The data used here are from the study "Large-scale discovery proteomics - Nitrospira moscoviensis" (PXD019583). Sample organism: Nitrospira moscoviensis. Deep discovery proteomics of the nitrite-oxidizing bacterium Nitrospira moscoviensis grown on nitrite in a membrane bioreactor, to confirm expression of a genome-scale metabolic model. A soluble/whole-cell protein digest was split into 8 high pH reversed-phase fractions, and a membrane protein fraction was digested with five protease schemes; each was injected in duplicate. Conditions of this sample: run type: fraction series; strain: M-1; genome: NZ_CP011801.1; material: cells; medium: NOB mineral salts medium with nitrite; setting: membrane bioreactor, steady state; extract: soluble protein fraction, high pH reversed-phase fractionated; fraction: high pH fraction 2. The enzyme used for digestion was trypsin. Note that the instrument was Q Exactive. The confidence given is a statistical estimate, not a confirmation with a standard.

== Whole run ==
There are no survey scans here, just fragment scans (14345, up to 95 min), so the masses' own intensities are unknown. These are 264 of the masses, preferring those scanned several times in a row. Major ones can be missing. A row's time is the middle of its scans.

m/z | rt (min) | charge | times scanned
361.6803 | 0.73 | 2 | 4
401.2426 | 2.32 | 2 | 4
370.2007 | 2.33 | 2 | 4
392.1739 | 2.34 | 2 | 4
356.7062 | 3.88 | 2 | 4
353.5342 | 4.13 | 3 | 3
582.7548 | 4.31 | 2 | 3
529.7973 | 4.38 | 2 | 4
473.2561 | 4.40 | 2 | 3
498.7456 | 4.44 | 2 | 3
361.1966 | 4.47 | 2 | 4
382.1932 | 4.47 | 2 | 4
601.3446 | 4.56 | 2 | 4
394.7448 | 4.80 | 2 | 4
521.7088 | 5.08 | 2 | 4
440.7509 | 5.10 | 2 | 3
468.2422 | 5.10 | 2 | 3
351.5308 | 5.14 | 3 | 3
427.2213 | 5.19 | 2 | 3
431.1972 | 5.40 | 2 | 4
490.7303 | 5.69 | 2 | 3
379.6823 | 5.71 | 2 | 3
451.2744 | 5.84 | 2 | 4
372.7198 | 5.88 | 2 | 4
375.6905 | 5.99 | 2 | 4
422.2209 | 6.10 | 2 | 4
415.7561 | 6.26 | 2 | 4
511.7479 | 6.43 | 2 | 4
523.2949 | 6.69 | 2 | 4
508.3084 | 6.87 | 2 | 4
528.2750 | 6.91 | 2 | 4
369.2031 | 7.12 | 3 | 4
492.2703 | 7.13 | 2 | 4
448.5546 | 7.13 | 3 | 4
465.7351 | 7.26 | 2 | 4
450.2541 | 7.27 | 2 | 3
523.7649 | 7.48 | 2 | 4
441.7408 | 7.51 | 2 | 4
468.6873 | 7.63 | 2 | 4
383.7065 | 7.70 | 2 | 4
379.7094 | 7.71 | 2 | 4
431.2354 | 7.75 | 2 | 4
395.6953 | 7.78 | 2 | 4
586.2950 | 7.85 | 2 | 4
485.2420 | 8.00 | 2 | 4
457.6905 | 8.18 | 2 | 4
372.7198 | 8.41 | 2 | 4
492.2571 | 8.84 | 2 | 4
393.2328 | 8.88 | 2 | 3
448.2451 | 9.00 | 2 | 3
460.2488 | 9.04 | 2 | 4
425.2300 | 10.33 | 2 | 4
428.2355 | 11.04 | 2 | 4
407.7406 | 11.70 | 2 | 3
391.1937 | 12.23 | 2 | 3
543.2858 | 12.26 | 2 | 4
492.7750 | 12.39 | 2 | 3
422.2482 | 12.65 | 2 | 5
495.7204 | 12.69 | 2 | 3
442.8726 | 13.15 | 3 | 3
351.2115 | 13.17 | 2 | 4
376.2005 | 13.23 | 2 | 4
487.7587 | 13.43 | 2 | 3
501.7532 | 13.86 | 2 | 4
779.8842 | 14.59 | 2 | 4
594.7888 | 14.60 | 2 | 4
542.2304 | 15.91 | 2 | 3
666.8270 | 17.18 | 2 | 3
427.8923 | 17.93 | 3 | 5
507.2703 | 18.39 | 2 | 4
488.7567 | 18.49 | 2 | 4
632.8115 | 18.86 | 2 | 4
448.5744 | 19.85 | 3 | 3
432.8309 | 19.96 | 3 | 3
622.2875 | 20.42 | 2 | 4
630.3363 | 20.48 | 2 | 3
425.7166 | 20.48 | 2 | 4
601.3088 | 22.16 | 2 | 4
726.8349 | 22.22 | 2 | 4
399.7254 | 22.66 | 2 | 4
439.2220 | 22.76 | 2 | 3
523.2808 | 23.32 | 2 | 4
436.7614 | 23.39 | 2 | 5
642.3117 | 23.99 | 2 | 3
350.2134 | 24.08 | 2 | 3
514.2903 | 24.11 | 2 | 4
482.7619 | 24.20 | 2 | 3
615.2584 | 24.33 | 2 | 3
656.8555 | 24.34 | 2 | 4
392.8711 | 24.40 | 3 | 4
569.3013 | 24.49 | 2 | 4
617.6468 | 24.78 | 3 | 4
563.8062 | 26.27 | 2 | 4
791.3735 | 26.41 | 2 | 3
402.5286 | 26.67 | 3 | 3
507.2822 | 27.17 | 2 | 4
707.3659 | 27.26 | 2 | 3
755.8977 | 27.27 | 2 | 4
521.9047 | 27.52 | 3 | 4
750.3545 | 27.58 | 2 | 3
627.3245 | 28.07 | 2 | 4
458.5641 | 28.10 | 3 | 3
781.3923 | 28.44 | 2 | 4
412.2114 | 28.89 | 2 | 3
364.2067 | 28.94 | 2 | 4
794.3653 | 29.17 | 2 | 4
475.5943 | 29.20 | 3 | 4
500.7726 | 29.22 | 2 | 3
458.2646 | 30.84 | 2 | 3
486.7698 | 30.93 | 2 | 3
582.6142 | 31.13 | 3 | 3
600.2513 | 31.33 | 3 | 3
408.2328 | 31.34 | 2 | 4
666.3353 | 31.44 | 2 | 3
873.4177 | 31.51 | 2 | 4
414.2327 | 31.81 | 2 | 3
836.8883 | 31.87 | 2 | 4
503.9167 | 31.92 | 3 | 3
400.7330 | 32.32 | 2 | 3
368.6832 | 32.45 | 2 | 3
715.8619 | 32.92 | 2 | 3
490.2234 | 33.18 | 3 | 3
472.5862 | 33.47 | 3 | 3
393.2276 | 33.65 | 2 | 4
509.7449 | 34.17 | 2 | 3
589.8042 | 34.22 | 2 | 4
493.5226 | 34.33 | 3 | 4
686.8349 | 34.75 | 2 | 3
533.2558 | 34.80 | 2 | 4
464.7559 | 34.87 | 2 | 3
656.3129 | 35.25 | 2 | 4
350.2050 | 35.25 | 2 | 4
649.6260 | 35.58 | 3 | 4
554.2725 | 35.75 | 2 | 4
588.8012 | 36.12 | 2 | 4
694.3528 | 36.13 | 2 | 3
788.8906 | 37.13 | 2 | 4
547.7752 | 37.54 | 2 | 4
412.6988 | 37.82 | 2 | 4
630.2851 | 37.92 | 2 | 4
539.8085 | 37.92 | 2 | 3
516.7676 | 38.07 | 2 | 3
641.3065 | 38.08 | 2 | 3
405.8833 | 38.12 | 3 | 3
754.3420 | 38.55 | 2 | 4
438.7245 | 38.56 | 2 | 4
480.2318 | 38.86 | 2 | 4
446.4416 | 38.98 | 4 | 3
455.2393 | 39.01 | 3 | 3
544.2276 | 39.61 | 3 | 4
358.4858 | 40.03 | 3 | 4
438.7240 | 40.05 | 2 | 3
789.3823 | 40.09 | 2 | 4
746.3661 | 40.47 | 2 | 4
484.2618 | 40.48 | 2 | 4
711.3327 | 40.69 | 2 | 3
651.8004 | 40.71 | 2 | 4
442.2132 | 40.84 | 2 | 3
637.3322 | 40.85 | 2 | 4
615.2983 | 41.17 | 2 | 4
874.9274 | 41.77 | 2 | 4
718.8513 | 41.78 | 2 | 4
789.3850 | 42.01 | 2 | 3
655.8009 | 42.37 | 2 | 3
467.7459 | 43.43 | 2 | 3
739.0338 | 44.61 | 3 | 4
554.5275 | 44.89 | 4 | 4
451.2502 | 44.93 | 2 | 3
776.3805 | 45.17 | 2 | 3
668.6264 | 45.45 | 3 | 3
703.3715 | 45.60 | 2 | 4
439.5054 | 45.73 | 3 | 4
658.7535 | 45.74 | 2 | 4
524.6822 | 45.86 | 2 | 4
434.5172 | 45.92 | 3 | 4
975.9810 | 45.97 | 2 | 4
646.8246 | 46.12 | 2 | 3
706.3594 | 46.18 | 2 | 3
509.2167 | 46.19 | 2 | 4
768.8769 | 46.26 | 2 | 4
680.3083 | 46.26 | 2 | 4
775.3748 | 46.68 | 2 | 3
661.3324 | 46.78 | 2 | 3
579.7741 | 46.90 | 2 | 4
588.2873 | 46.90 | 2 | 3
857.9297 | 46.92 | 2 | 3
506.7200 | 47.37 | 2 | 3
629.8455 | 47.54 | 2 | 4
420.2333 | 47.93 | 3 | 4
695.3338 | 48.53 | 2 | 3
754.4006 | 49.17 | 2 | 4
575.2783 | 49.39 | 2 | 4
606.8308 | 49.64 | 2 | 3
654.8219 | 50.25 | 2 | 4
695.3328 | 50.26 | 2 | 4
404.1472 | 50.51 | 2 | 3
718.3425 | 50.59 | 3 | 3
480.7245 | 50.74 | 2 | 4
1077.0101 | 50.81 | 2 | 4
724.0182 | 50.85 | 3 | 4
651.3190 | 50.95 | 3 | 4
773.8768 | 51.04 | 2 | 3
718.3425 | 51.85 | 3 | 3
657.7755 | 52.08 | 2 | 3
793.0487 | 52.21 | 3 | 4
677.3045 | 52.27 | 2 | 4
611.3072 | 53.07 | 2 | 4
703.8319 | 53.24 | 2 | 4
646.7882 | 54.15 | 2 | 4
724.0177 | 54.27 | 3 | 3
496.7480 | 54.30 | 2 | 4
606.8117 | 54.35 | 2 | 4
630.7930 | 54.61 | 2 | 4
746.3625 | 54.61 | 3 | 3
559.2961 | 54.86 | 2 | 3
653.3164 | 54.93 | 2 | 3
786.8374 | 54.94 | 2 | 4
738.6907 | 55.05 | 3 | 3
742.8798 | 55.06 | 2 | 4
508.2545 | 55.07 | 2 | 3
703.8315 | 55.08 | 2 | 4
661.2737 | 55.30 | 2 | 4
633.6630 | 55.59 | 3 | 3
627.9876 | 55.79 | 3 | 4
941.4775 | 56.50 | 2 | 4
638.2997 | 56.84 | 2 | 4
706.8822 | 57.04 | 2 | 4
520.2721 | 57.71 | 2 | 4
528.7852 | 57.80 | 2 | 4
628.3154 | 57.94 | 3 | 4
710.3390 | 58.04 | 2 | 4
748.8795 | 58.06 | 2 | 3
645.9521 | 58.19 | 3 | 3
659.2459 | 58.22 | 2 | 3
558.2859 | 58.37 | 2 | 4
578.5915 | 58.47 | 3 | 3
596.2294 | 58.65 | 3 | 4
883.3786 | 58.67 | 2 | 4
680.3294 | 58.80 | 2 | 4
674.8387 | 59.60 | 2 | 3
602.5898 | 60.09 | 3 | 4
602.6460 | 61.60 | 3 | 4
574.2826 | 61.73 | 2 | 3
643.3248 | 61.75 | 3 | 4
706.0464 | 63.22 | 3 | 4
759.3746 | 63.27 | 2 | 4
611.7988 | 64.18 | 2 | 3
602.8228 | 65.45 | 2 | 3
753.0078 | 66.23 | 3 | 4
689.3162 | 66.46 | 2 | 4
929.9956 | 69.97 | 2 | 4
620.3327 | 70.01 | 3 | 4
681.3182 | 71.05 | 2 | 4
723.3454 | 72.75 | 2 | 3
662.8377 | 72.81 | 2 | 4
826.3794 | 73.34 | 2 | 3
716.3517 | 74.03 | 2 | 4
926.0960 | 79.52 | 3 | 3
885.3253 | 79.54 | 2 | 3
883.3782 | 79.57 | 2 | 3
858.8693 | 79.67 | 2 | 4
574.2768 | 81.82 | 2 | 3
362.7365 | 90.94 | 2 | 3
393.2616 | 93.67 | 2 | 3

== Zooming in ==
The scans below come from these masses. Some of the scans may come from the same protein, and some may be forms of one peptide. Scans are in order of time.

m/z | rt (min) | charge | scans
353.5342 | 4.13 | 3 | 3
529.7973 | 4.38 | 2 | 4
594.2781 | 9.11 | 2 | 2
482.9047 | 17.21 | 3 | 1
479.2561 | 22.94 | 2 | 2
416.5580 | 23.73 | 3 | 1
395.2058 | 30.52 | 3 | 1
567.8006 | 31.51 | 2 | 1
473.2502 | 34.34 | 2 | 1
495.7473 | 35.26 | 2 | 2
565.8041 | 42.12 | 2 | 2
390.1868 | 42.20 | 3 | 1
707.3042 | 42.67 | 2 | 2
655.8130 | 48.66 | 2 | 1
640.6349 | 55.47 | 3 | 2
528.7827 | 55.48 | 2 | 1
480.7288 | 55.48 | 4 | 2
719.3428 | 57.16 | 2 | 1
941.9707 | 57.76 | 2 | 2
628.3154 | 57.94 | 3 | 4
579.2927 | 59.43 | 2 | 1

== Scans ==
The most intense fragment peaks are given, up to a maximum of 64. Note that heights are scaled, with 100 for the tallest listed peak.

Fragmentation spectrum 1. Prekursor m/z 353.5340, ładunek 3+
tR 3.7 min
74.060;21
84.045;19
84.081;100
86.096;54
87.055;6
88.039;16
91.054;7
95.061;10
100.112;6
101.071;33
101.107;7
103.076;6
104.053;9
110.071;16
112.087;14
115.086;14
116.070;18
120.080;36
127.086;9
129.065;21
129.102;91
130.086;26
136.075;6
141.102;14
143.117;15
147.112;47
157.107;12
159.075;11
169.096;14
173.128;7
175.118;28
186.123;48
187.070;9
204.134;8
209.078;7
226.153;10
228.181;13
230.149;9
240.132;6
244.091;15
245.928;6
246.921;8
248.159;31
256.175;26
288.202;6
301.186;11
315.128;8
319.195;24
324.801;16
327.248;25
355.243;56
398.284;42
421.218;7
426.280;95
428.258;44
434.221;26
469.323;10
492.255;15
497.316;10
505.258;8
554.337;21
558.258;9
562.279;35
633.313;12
Best candidate: RVVAAGADATK
Reliability: 0.99
Alternatives: none in contention
Annotated peaks: 74.060 y1++ | 84.081 imm. K-NH3 | 88.039 imm. D | 101.071 AG-CO internal | 101.107 imm. K | 112.087 imm. R-NH3 | 116.070 y2-NH3++ | 120.080 b2-NH3++ | 129.065 AG internal | 129.102 y1-H2O | 130.086 y1-NH3 | 147.112 y1 | 159.075 AD-CO internal | 187.070 AD internal | 228.181 a2 | 230.149 y2-H2O | 244.091 GAD internal | 248.159 y2 | 256.175 b2 | 301.186 y3-H2O | 315.128 AGAD internal | 319.195 y3 | 327.248 a3 | 355.243 b3 | 398.284 a4 | 426.280 b4 | 434.221 y4 | 469.323 a5 | 497.316 b5 | 505.258 y5 | 554.337 b6 | 562.279 y6 | 633.313 y7

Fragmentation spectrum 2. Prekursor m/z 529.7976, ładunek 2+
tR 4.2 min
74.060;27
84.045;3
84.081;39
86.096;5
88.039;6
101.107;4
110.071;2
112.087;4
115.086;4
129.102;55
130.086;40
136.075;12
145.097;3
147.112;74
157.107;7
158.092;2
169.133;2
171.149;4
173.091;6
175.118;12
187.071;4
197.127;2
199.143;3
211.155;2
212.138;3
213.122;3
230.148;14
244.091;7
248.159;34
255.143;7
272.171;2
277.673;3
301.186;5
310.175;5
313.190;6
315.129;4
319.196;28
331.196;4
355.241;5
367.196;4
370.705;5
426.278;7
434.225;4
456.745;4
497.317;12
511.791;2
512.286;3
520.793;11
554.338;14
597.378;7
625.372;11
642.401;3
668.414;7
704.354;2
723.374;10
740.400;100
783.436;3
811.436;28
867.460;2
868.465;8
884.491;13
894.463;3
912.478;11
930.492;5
Same neutral mass as scan 1, in a different charge state and at about the same time. Recurring here: that scan's b3, b4, b5, b6, y1, y2, y3 and y4.
Best candidate: RVVAAGADATK
Reliability: 0.99
Alternatives: none in contention
Annotated peaks: 74.060 imm. T | 84.081 imm. K-NH3 | 88.039 imm. D | 101.107 imm. K | 112.087 imm. R-NH3 | 129.102 y1-H2O | 130.086 y1-NH3 | 145.097 AT-CO internal | 147.112 y1 | 171.149 VV-CO internal | 173.091 AT internal | 187.071 AD internal | 199.143 VV internal | 230.148 y2-H2O | 244.091 GAD internal | 248.159 y2 | 277.673 b6++ | 301.186 y3-H2O | 313.190 b7++ | 315.129 AGAD internal | 319.196 y3 | 355.241 b3 | 370.705 b8++ | 426.278 b4 | 434.225 y4 | 456.745 b10++ | 497.317 b5 | 520.793 parent-H2O++ | 554.338 b6 | 597.378 a7 | 625.372 b7 | 704.354 y8 | 723.374 b8-NH3 | 740.400 b8 | 783.436 a9 | 811.436 b9 | 884.491 a10 | 894.463 b10-H2O | 912.478 b10

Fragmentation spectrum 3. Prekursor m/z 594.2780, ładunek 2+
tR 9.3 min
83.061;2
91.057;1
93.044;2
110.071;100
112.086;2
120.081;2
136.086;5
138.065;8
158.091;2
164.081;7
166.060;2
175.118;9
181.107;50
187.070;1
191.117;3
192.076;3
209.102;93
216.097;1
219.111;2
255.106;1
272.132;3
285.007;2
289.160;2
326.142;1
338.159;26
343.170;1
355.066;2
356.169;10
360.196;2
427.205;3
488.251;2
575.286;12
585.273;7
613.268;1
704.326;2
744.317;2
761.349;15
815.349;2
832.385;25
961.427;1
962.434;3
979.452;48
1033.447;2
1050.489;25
Best candidate: HAFAGESQANR
Reliability: 0.99
Alternatives: none in contention
Annotated peaks: 110.071 imm. H | 112.086 imm. R-NH3 | 120.081 imm. F | 158.091 y1-NH3 | 175.118 y1 | 181.107 a2 | 187.070 GE internal | 191.117 AF-CO internal | 209.102 b2 | 216.097 SQ internal | 219.111 AF internal | 272.132 y2-NH3 | 289.160 y2 | 338.159 b3-H2O | 343.170 y3-NH3 | 356.169 b3 | 360.196 y3 | 427.205 b4 | 488.251 y4 | 575.286 y5 | 585.273 parent-H2O++ | 613.268 b6 | 704.326 y6 | 744.317 y7-NH3 | 761.349 y7 | 832.385 y8 | 962.434 y9-NH3 | 979.452 y9 | 1050.489 y10

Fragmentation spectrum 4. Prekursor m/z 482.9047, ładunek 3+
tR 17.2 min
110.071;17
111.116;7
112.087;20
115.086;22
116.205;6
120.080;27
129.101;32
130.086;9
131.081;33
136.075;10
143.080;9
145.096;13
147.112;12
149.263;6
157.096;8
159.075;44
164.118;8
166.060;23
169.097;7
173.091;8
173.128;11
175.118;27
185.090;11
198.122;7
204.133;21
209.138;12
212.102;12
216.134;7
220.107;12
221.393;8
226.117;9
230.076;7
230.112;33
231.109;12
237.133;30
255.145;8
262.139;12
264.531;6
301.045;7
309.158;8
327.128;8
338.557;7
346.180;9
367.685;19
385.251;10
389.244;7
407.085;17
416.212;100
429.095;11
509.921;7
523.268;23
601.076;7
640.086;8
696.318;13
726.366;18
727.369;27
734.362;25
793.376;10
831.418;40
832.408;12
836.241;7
Best candidate: SAAADSIPPNPHGGR
Reliability: 0.90
Alternatives: none in contention
Annotated peaks: 110.071 imm. H | 112.087 imm. R-NH3 | 131.081 a2 | 159.075 b2 | 175.118 y1 | 212.102 b3-H2O | 230.112 b3 | 262.139 y5++ | 367.685 y7++ | 416.212 y8++ | 523.268 y5 | 734.362 y7 | 831.418 y8

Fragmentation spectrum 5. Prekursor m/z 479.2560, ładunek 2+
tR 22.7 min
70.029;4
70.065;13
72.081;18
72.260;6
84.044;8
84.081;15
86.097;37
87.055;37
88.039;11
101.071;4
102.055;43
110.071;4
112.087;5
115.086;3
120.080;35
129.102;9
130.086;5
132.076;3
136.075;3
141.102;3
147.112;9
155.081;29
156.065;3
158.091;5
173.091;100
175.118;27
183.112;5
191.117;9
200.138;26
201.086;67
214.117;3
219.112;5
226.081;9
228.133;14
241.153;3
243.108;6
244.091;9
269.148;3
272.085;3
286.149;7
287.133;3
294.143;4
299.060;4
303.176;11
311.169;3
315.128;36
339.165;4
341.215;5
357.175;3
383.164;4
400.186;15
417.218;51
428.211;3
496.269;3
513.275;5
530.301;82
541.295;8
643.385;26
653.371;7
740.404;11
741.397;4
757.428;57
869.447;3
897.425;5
Best candidate: AENLLNQR
Reliability: 0.99
Alternatives: none in contention
Annotated peaks: 84.044 imm. E-H2O | 86.097 imm. L/I | 87.055 imm. N | 101.071 imm. Q | 102.055 imm. E | 112.087 imm. R-NH3 | 158.091 y1-NH3 | 173.091 a2 | 175.118 y1 | 200.138 NL-CO internal | 201.086 b2 | 226.081 EN-H2O internal | 228.133 NL internal | 243.108 NQ internal | 244.091 EN internal | 286.149 y2-NH3 | 287.133 a3 | 303.176 y2 | 315.128 b3 | 339.165 ENL-H2O internal | 341.215 NLL internal | 357.175 ENL internal | 417.218 y3 | 428.211 b4 | 513.275 y4-NH3 | 530.301 y4 | 541.295 b5 | 643.385 y5 | 740.404 y6-NH3 | 757.428 y6 | 869.447 y7-NH3

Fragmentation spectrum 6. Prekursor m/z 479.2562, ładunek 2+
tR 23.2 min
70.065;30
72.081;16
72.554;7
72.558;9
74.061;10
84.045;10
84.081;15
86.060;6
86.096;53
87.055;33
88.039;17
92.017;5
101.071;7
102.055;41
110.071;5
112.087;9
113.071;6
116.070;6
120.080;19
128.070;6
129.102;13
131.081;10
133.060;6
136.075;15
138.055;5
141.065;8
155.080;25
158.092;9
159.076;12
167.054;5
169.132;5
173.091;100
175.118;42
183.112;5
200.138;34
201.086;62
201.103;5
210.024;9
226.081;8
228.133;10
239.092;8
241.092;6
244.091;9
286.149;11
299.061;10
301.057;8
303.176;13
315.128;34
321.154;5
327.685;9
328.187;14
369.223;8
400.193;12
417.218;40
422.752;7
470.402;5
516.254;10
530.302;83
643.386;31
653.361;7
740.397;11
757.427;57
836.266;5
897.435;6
Same precursor as scan 5 and at about the same time. Recurring here: that scan's b2, b3, y1, y2, y3, y4, y5 and y6.
Best candidate: AENLLNQR
Reliability: 0.99
Alternatives: none in contention
Annotated peaks: 84.045 imm. E-H2O | 86.096 imm. L/I | 87.055 imm. N | 101.071 imm. Q | 102.055 imm. E | 112.087 imm. R-NH3 | 158.092 y1-NH3 | 173.091 a2 | 175.118 y1 | 200.138 NL-CO internal | 201.086 b2 | 226.081 EN-H2O internal | 228.133 NL internal | 244.091 EN internal | 286.149 y2-NH3 | 303.176 y2 | 315.128 b3 | 400.193 y3-NH3 | 417.218 y3 | 530.302 y4 | 643.386 y5 | 740.397 y6-NH3 | 757.427 y6

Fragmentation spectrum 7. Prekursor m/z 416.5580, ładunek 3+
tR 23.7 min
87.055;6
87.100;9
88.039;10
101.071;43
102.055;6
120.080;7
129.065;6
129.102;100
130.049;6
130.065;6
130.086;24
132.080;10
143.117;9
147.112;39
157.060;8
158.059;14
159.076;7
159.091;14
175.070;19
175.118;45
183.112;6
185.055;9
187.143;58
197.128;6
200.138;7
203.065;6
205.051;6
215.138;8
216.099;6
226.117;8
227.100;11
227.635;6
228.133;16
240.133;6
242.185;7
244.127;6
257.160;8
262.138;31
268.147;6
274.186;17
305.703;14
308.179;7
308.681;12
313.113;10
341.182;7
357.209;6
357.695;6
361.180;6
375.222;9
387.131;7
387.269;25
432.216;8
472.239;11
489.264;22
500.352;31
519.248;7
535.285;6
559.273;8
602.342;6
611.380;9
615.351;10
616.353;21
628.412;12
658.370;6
Best candidate: LKEM[Oxidation]QLNLDK
Reliability: 0.99
Alternatives: none in contention
Annotated peaks: 87.055 imm. N | 88.039 imm. D | 101.071 imm. Q | 102.055 imm. E | 129.102 y1-H2O | 130.086 y1-NH3 | 147.112 y1 | 242.185 b2 | 244.127 y2-H2O | 262.138 y2 | 357.209 y3-H2O | 375.222 y3 | 472.239 y4-NH3 | 489.264 y4 | 559.273 y9-NH3++ | 602.342 y5

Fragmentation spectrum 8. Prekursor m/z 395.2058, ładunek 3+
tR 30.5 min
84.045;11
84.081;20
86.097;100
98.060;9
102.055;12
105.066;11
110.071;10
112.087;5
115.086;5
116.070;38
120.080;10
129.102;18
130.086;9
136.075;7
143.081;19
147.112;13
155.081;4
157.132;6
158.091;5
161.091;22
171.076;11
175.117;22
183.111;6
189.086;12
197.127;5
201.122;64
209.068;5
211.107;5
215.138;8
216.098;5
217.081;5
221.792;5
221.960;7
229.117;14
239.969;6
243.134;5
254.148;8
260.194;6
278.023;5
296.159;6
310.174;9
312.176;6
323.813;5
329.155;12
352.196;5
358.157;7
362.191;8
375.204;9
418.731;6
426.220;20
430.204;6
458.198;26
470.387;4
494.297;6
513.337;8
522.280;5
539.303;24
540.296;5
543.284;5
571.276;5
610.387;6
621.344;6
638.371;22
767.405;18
Best candidate: STDLEVLNHR
Reliability: 0.99
Alternatives: none in contention
Annotated peaks: 84.045 imm. E-H2O | 86.097 imm. L/I | 102.055 imm. E | 110.071 imm. H | 112.087 imm. R-NH3 | 158.091 y1-NH3 | 161.091 a2 | 171.076 b2-H2O | 175.117 y1 | 189.086 b2 | 312.176 y2 | 358.157 DLE internal | 375.204 y6-H2O++ | 426.220 y3 | 522.280 y4-NH3 | 539.303 y4 | 621.344 y5-NH3 | 638.371 y5 | 767.405 y6

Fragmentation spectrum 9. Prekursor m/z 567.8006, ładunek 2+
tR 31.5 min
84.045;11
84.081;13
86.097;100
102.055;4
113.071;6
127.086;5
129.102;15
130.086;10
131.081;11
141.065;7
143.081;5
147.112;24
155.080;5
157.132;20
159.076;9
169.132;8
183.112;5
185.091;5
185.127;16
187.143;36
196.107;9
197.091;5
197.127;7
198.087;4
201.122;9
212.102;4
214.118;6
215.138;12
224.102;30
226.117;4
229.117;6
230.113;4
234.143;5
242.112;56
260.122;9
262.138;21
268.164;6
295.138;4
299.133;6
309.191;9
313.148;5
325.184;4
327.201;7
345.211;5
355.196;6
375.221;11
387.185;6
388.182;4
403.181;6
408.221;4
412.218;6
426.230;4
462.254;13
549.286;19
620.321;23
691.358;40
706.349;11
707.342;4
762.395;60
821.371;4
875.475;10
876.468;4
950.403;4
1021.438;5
Best candidate: GTTLAAASSLDK
Reliability: 0.99
Alternatives: none in contention
Annotated peaks: 84.081 imm. K-NH3 | 86.097 imm. L/I | 129.102 y1-H2O | 130.086 y1-NH3 | 131.081 a2 | 141.065 b2-H2O | 143.081 AA internal | 147.112 y1 | 157.132 LA-CO internal | 159.076 b2 | 183.112 SL-H2O internal | 185.127 LA internal | 187.143 TL-CO internal | 197.127 TL-H2O internal | 201.122 SL internal | 212.102 AAS-H2O internal | 214.118 AAA internal | 215.138 TL internal | 229.117 LD internal | 230.113 AAS internal | 242.112 b3-H2O | 260.122 b3 | 262.138 y2 | 327.201 LAAA internal | 355.196 b4-H2O | 375.221 y3 | 403.181 SSLD internal | 426.230 b5-H2O | 462.254 y4 | 549.286 y5 | 620.321 y6 | 691.358 y7 | 762.395 y8 | 875.475 y9

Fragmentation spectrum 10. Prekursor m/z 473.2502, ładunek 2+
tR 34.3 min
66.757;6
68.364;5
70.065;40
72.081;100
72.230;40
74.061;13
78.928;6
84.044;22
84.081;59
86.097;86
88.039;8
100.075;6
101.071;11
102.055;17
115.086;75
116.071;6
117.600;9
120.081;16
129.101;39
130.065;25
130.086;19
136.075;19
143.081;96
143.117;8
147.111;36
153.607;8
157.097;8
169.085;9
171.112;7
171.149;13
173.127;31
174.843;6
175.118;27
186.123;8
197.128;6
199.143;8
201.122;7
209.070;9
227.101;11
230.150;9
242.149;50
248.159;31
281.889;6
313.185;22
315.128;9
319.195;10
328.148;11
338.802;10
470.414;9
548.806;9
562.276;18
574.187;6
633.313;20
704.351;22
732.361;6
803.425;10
Against scan 1, the neutral mass is about 113.09 Da lighter. Shared peaks include that scan's y1, y2, y3, y6 and y7. Shifted by that mass: scan 1's b2 to 143.081 (b1 here), b3 to 242.149 (b2 here), b4 to 313.185 (b3 here).
Best candidate: [Carbamyl]-VVAAGADATK
Reliability: 0.90
Alternatives: none in contention
Annotated peaks: 72.081 imm. V | 74.061 imm. T | 84.081 imm. K-NH3 | 88.039 imm. D | 115.086 a1 | 129.101 y1-H2O | 130.086 y1-NH3 | 143.081 b1 | 143.117 VA-CO internal | 147.111 y1 | 171.112 VA internal | 230.150 y2-H2O | 242.149 b2 | 248.159 y2 | 313.185 b3 | 315.128 AGAD internal | 319.195 y3 | 562.276 y6 | 633.313 y7 | 704.351 y8 | 803.425 y9

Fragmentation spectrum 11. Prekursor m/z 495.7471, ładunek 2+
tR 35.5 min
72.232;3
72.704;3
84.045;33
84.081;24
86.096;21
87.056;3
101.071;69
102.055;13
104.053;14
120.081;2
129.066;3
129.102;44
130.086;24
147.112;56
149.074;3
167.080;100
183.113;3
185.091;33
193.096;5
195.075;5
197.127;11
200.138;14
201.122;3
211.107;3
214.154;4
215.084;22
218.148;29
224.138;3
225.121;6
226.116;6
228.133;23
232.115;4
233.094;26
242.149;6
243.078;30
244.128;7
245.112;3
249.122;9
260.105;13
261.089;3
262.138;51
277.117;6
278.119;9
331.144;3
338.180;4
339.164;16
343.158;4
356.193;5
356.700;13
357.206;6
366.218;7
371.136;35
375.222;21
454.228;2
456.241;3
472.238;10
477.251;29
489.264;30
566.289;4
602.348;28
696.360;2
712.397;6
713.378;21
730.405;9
Compared with scan 7, the neutral mass is about 257.17 Da lighter. Recurring here: that scan's y1, y2, y3, y4 and y5.
Best candidate: EMQLNLDK
Reliability: 0.99
Alternatives: none in contention
Annotated peaks: 84.045 imm. E-H2O | 84.081 imm. K-NH3 | 86.096 imm. L/I | 87.056 imm. N | 101.071 imm. Q | 102.055 a1 | 104.053 imm. M | 129.102 y1-H2O | 130.086 y1-NH3 | 147.112 y1 | 200.138 LN-CO internal | 214.154 QL-CO internal | 228.133 LN internal | 233.094 a2 | 242.149 QL internal | 243.078 b2-H2O | 244.128 y2-H2O | 245.112 y2-NH3 | 260.105 MQ internal | 261.089 b2 | 262.138 y2 | 343.158 NLD internal | 356.193 QLN internal | 356.700 y6-H2O++ | 371.136 b3-H2O | 375.222 y3 | 456.241 LNLD internal | 472.238 y4-NH3 | 489.264 y4 | 602.348 y5 | 712.397 y6-H2O | 713.378 y6-NH3 | 730.405 y6

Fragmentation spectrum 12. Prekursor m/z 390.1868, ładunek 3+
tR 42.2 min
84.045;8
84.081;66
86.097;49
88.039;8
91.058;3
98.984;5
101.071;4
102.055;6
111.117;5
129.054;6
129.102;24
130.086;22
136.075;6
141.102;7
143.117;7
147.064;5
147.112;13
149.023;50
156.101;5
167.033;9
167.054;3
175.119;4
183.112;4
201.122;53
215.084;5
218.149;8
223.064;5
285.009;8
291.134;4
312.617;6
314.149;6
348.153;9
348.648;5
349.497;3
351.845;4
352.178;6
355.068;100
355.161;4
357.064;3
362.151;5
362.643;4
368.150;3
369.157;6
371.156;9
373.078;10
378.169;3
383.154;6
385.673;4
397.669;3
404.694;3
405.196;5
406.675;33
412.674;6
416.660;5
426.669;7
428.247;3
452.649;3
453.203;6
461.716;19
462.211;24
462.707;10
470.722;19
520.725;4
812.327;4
Best candidate: DIGLSAEQVAK and a calcium ion in place of two protons (+37.947 Da), position not fixed by the fragments
Reliability: 0.40
Alternatives: none in contention
Annotated peaks: 84.045 imm. Q-NH3 | 84.081 imm. K-NH3 | 86.097 imm. L/I | 88.039 a1 | 101.071 imm. Q | 129.102 y1-H2O | 130.086 y1-NH3 | 147.112 y1 | 201.122 a2 | 218.149 y2 | 314.149 y9+++ | 351.845 y10+++ | 385.673 y7++ | 428.247 y4-NH3 | 461.716 y9-H2O++ | 462.211 y9-NH3++ | 470.722 y9++

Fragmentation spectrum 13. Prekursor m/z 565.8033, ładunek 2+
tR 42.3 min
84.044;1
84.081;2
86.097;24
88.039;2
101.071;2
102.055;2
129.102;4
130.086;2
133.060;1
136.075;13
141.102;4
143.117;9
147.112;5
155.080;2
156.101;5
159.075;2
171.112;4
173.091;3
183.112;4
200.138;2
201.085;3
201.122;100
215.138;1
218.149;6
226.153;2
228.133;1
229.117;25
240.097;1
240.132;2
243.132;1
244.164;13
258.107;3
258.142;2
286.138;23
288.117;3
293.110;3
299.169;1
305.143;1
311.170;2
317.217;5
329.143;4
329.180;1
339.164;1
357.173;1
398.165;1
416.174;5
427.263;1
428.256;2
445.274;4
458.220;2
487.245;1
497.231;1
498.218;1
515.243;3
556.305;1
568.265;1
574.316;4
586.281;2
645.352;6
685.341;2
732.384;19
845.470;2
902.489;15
Best candidate: DIGLSAEQVAK
Reliability: 0.99
Alternatives: none in contention
Annotated peaks: 84.044 imm. E-H2O | 84.081 imm. K-NH3 | 86.097 imm. L/I | 88.039 a1 | 101.071 imm. Q | 102.055 imm. E | 129.102 y1-H2O | 130.086 y1-NH3 | 143.117 IG-CO internal | 147.112 y1 | 159.075 SA internal | 171.112 IG internal | 173.091 AE-CO internal | 200.138 y2-H2O | 201.085 AE internal | 201.122 a2 | 218.149 y2 | 228.133 QV internal | 229.117 b2 | 240.097 EQ-H2O internal | 258.107 EQ internal | 258.142 a3 | 286.138 b3 | 288.117 SAE internal | 299.169 QVA internal | 317.217 y3 | 329.143 AEQ internal | 329.180 GLSA internal | 339.164 EQV-H2O internal | 357.173 EQV internal | 416.174 SAEQ internal | 427.263 y4-H2O | 445.274 y4 | 556.305 y5-H2O | 574.316 y5 | 645.352 y6 | 732.384 y7 | 845.470 y8 | 902.489 y9

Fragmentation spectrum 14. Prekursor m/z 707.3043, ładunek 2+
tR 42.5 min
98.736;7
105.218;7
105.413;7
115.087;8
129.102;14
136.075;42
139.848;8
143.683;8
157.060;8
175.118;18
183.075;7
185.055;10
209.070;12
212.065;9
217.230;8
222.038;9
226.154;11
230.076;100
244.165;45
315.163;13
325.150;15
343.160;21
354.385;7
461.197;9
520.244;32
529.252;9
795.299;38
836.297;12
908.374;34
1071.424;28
Best candidate: unknown

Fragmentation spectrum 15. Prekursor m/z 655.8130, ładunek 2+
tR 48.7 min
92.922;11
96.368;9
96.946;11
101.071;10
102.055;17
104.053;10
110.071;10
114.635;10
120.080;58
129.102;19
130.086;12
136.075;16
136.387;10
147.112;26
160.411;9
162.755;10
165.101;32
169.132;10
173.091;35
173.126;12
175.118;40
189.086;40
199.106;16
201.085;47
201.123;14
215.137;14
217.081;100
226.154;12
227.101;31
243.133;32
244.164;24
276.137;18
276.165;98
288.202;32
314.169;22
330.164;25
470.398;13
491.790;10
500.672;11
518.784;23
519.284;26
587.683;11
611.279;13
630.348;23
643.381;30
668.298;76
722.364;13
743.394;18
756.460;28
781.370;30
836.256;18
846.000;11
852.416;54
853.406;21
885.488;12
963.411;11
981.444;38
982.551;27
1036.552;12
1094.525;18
Best candidate: SEIEALGGYDTR
Reliability: 0.99
Alternatives: none in contention
Annotated peaks: 102.055 imm. E | 136.075 imm. Y | 175.118 y1 | 189.086 a2 | 217.081 b2 | 276.165 y2 | 314.169 IEA internal | 330.164 b3 | 611.279 y5 | 668.298 y6 | 852.416 y8

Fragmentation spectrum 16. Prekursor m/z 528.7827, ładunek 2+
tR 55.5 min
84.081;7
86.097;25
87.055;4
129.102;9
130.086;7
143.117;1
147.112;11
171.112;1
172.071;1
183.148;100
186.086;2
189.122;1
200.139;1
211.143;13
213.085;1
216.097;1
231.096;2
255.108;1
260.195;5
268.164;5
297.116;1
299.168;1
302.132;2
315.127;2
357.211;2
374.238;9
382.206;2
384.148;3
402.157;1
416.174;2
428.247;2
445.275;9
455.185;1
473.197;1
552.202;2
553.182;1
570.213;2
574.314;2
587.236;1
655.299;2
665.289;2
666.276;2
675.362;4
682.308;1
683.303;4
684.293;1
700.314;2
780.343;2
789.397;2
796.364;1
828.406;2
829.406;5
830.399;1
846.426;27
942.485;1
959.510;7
Best candidate: PIGNTEANLK
Reliability: 0.99
Alternatives: none in contention
Annotated peaks: 84.081 imm. K-NH3 | 86.097 imm. L/I | 87.055 imm. N | 129.102 y1-H2O | 130.086 y1-NH3 | 143.117 IG-CO internal | 147.112 y1 | 171.112 IG internal | 172.071 GN internal | 183.148 a2 | 186.086 AN internal | 211.143 b2 | 213.085 TE-H2O internal | 216.097 NT internal | 231.096 TE internal | 260.195 y2 | 268.164 b3 | 297.116 EAN-H2O internal | 299.168 ANL internal | 302.132 TEA internal | 315.127 EAN internal | 357.211 y3-NH3 | 374.238 y3 | 382.206 b4 | 402.157 GNTE internal | 416.174 NTEA internal | 428.247 y4-NH3 | 445.275 y4 | 574.314 y5 | 675.362 y6 | 780.343 b8-NH3 | 829.406 y8-NH3 | 846.426 y8 | 942.485 y9-NH3 | 959.510 y9

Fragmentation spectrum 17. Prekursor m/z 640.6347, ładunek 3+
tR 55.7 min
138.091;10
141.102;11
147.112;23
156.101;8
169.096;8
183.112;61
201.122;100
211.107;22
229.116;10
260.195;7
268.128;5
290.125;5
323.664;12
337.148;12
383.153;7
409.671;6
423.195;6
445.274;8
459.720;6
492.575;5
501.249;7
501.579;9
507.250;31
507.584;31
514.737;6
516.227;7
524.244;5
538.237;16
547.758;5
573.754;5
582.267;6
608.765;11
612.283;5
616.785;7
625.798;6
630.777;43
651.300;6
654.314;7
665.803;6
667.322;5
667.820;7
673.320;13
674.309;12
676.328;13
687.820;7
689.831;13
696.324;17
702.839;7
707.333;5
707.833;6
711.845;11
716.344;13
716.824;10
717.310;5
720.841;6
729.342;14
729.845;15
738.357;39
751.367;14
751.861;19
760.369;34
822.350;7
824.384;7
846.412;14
Against scan 16, the neutral mass is about 863.33 Da heavier. The peaks in common include that scan's y1, y2 and y4.
Best candidate: EVGDPATGVPIGNTEANLK with a calcium ion in place of two protons (+37.947 Da); the site is not settled
Reliability: 0.90
Alternatives: none in contention
Annotated peaks: 147.112 y1 | 201.122 a2 | 211.107 b2-H2O | 229.116 b2 | 260.195 y2 | 268.128 b3-H2O | 383.153 b4-H2O | 445.274 y4 | 547.758 y10++ | 625.798 y12++ | 667.322 y13-H2O++ | 667.820 y13-NH3++ | 676.328 y13++ | 702.839 y14-H2O++ | 711.845 y14++ | 751.367 y15-H2O++ | 751.861 y15-NH3++ | 760.369 y15++

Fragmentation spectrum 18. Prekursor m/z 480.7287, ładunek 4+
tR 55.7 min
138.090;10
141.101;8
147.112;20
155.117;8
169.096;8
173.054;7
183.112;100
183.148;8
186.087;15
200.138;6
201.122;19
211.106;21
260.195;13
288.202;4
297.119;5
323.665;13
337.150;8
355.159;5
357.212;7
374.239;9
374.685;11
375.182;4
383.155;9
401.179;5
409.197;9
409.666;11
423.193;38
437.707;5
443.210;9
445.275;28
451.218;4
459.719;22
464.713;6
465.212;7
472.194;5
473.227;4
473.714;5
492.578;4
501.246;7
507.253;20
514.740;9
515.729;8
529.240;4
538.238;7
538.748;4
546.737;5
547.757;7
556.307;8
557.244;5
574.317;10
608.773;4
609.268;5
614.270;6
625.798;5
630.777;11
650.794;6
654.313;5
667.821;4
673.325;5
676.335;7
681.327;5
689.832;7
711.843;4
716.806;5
Best candidate: EVGDPATGVPIGNTEANLK + a calcium ion in place of two protons (+37.947 Da) (site open)
Reliability: 0.40
Alternatives: none in contention
Annotated peaks: 147.112 y1 | 201.122 a2 | 211.106 b2-H2O | 260.195 y2 | 357.212 y3-NH3 | 374.239 y3 | 383.155 b4-H2O | 445.275 y4 | 538.748 y10-H2O++ | 547.757 y10++ | 625.798 y12++ | 667.821 y13-NH3++ | 676.335 y13++ | 711.843 y14++

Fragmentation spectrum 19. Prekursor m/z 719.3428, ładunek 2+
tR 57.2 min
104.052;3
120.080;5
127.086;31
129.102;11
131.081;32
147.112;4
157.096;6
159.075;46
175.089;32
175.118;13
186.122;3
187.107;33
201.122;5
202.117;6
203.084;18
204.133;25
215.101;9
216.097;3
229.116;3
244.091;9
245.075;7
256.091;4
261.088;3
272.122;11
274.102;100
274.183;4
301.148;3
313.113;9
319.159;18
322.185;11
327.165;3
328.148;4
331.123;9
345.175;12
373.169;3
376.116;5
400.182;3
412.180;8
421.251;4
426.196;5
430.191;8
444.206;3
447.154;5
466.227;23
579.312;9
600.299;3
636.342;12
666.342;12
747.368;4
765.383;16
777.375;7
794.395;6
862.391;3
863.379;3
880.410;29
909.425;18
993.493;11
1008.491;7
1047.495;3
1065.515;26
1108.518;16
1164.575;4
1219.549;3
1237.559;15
Best candidate: SADVGVDQSLFDGK
Reliability: 0.99
Alternatives: none in contention
Annotated peaks: 120.080 imm. F | 129.102 y1-H2O | 131.081 a2 | 147.112 y1 | 157.096 VG internal | 159.075 b2 | 186.122 y2-H2O | 187.107 y2-NH3 | 201.122 SL internal | 204.133 y2 | 215.101 DV internal | 216.097 QS internal | 244.091 DQ internal | 256.091 b3-H2O | 272.122 DVG internal | 274.102 b3 | 301.148 y3-H2O | 313.113 DQS-H2O internal | 319.159 y3 | 331.123 DQS internal | 345.175 a4 | 373.169 b4 | 400.182 GVDQ internal | 412.180 b5-H2O | 430.191 b5 | 444.206 DQSL internal | 466.227 y4 | 579.312 y5 | 666.342 y6 | 777.375 y7-NH3 | 794.395 y7 | 909.425 y8 | 1008.491 y9 | 1047.495 y10-H2O | 1065.515 y10 | 1164.575 y11

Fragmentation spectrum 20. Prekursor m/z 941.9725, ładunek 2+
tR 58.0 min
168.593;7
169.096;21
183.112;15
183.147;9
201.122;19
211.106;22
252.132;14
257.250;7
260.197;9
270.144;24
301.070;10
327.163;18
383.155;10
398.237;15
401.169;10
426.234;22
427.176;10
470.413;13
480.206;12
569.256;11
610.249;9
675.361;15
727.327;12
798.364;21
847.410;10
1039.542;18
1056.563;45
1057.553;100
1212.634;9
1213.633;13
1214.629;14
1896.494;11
Best candidate: EVGDPATGVPIGN[Deamidated]TEANLK
Reliability: 0.80
Alternatives: EVGDPATGVPIGNTEAN[Deamidated]LK (prob. 0.05)
Annotated peaks (best match): 169.096 PA internal | 201.122 a2 | 211.106 b2-H2O | 252.132 PAT-H2O internal | 260.197 y2 | 270.144 PAT internal | 327.163 PATG internal | 383.155 b4-H2O | 401.169 b4 | 426.234 PATGV internal | 480.206 b5-H2O | 569.256 b6 | 675.361 y6 | 727.327 b8 | 847.410 y8 | 1039.542 y10-H2O | 1057.553 y10 | 1213.633 y12 | 1214.629 y12 isotope

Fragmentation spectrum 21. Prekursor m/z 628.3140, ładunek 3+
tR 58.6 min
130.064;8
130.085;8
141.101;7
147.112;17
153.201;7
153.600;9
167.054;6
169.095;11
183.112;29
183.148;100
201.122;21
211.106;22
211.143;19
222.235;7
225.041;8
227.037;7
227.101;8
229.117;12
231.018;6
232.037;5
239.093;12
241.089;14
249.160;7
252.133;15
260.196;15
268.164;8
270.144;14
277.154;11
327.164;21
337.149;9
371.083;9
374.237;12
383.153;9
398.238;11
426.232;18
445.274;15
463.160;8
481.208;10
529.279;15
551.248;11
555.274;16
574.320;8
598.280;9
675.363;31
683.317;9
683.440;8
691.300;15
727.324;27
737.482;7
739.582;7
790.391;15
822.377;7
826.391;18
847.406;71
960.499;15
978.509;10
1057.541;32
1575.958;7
Against scan 17, the neutral mass is about 36.96 Da lighter. Shared peaks include that scan's b2, y1, y2 and y4. Moved by the same mass, divided by the ion's charge: scan 17's y10++ to 529.279.
Best candidate: EVGDPATGVPIGN[Deamidated]TEANLK
Reliability: 0.99
Alternatives: none in contention
Annotated peaks: 130.085 y1-NH3 | 141.101 PA-CO internal | 147.112 y1 | 169.095 PA internal | 183.148 PI-CO internal | 201.122 a2 | 211.106 b2-H2O | 211.143 PI internal | 229.117 b2 | 252.133 PAT-H2O internal | 260.196 y2 | 268.164 PIG internal | 270.144 PAT internal | 327.164 PATG internal | 374.237 y3 | 383.153 b4-H2O | 426.232 PATGV internal | 445.274 y4 | 529.279 y10++ | 551.248 b6-H2O | 574.320 y5 | 675.363 y6 | 727.324 b8 | 790.391 y7 | 826.391 b9 | 847.406 y8 | 960.499 y9 | 1057.541 y10

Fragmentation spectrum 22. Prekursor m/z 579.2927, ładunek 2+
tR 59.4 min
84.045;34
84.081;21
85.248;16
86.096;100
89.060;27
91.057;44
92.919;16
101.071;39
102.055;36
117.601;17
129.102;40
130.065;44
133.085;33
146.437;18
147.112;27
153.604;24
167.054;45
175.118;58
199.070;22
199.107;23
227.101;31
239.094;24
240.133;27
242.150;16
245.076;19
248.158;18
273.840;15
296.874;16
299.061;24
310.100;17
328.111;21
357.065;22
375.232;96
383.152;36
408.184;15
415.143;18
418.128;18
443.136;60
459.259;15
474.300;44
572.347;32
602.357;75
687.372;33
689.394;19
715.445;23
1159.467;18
Best candidate: [Gln->pyro-Glu]-QSEDLQVSLR
Reliability: 0.99
Alternatives: none in contention
Annotated peaks: 84.045 a1 | 86.096 imm. L/I | 101.071 imm. Q | 102.055 imm. E | 175.118 y1 | 199.070 b2 | 310.100 b3-H2O | 328.111 b3 | 375.232 y3 | 415.143 a4 | 443.136 b4 | 474.300 y4 | 602.357 y5 | 715.445 y6

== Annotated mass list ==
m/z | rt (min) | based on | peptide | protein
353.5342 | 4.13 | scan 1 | RVVAAGADATK | CBS domain-containing protein (A0A0K2GB69)
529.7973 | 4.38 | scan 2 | RVVAAGADATK | CBS domain-containing protein (A0A0K2GB69)
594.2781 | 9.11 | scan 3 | HAFAGESQANR | rbr
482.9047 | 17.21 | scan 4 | SAAADSIPPNPHGGR | Right handed beta helix domain-containing protein (A0A0K2G816)
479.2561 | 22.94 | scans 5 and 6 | AENLLNQR | Putative Vitamin B12 transporter BtuB (A0A0K2GBC1)
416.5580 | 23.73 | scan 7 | LKEM[Oxidation]QLNLDK | Periplasmic heavy metal sensor (A0A0K2GH25)
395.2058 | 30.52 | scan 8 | STDLEVLNHR | Putative Vitamin B12 transporter BtuB (A0A0K2GBC1)
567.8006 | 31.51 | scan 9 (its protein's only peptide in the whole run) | GTTLAAASSLDK | rplR (rests on one peptide)
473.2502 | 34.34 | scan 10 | [Carbamyl]-VVAAGADATK | CBS domain-containing protein (A0A0K2GB69)
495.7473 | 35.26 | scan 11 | EMQLNLDK | Periplasmic heavy metal sensor (A0A0K2GH25)
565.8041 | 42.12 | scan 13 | DIGLSAEQVAK | Periplasmic heavy metal sensor (A0A0K2GH25)
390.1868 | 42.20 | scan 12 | DIGLSAEQVAK + a calcium ion in place of two protons (+37.947 Da) (site open) (only a guess) | Periplasmic heavy metal sensor (A0A0K2GH25), if the peptide is right
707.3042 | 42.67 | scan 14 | unknown | -
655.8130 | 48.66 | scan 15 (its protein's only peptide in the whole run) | SEIEALGGYDTR | Putative Transcriptional regulator ModE (A0A0K2GAI8) (rests on one peptide)
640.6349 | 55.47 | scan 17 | EVGDPATGVPIGNTEANLK with a calcium ion in place of two protons (+37.947 Da); the site is not settled | rbr
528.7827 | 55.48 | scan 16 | PIGNTEANLK | rbr
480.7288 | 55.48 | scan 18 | EVGDPATGVPIGNTEANLK + a calcium ion in place of two protons (+37.947 Da) (site open) (only a guess) | rbr, if the peptide is right
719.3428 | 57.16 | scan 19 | SADVGVDQSLFDGK | Putative Vitamin B12 transporter BtuB (A0A0K2GBC1)
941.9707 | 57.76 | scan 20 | EVGDPATGVPIGN[Deamidated]TEANLK (site uncertain) | rbr
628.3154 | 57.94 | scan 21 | EVGDPATGVPIGN[Deamidated]TEANLK | rbr
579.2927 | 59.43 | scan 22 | [Gln->pyro-Glu]-QSEDLQVSLR | Periplasmic heavy metal sensor (A0A0K2GH25)

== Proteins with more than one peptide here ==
- Scans 1, 2 and 10: 2 peptides of CBS domain-containing protein (NITMOv2_1775, A0A0K2GB69). These scans cover residues 58-68 of its 130 residues.
- Scans 3, 16, 17, 20 and 21: 3 peptides of Rubrerythrin (rbr, A0A0K2GJA4). These scans cover residues 16-26 and 67-85 of its 141 residues. Scan 18 may belong here too.
- Scans 5, 6, 8 and 19: 3 peptides of Putative Vitamin B12 transporter BtuB (NITMOv2_1830, A0A0K2GBC1). These scans cover residues 346-355, 481-494 and 645-652 of its 674 residues.
- Scans 7, 11, 13 and 22: 4 peptides of Periplasmic heavy metal sensor (NITMOv2_3763, A0A0K2GH25). These scans cover residues 71-91 and 127-136 of its 210 residues. Scan 12 may belong here too.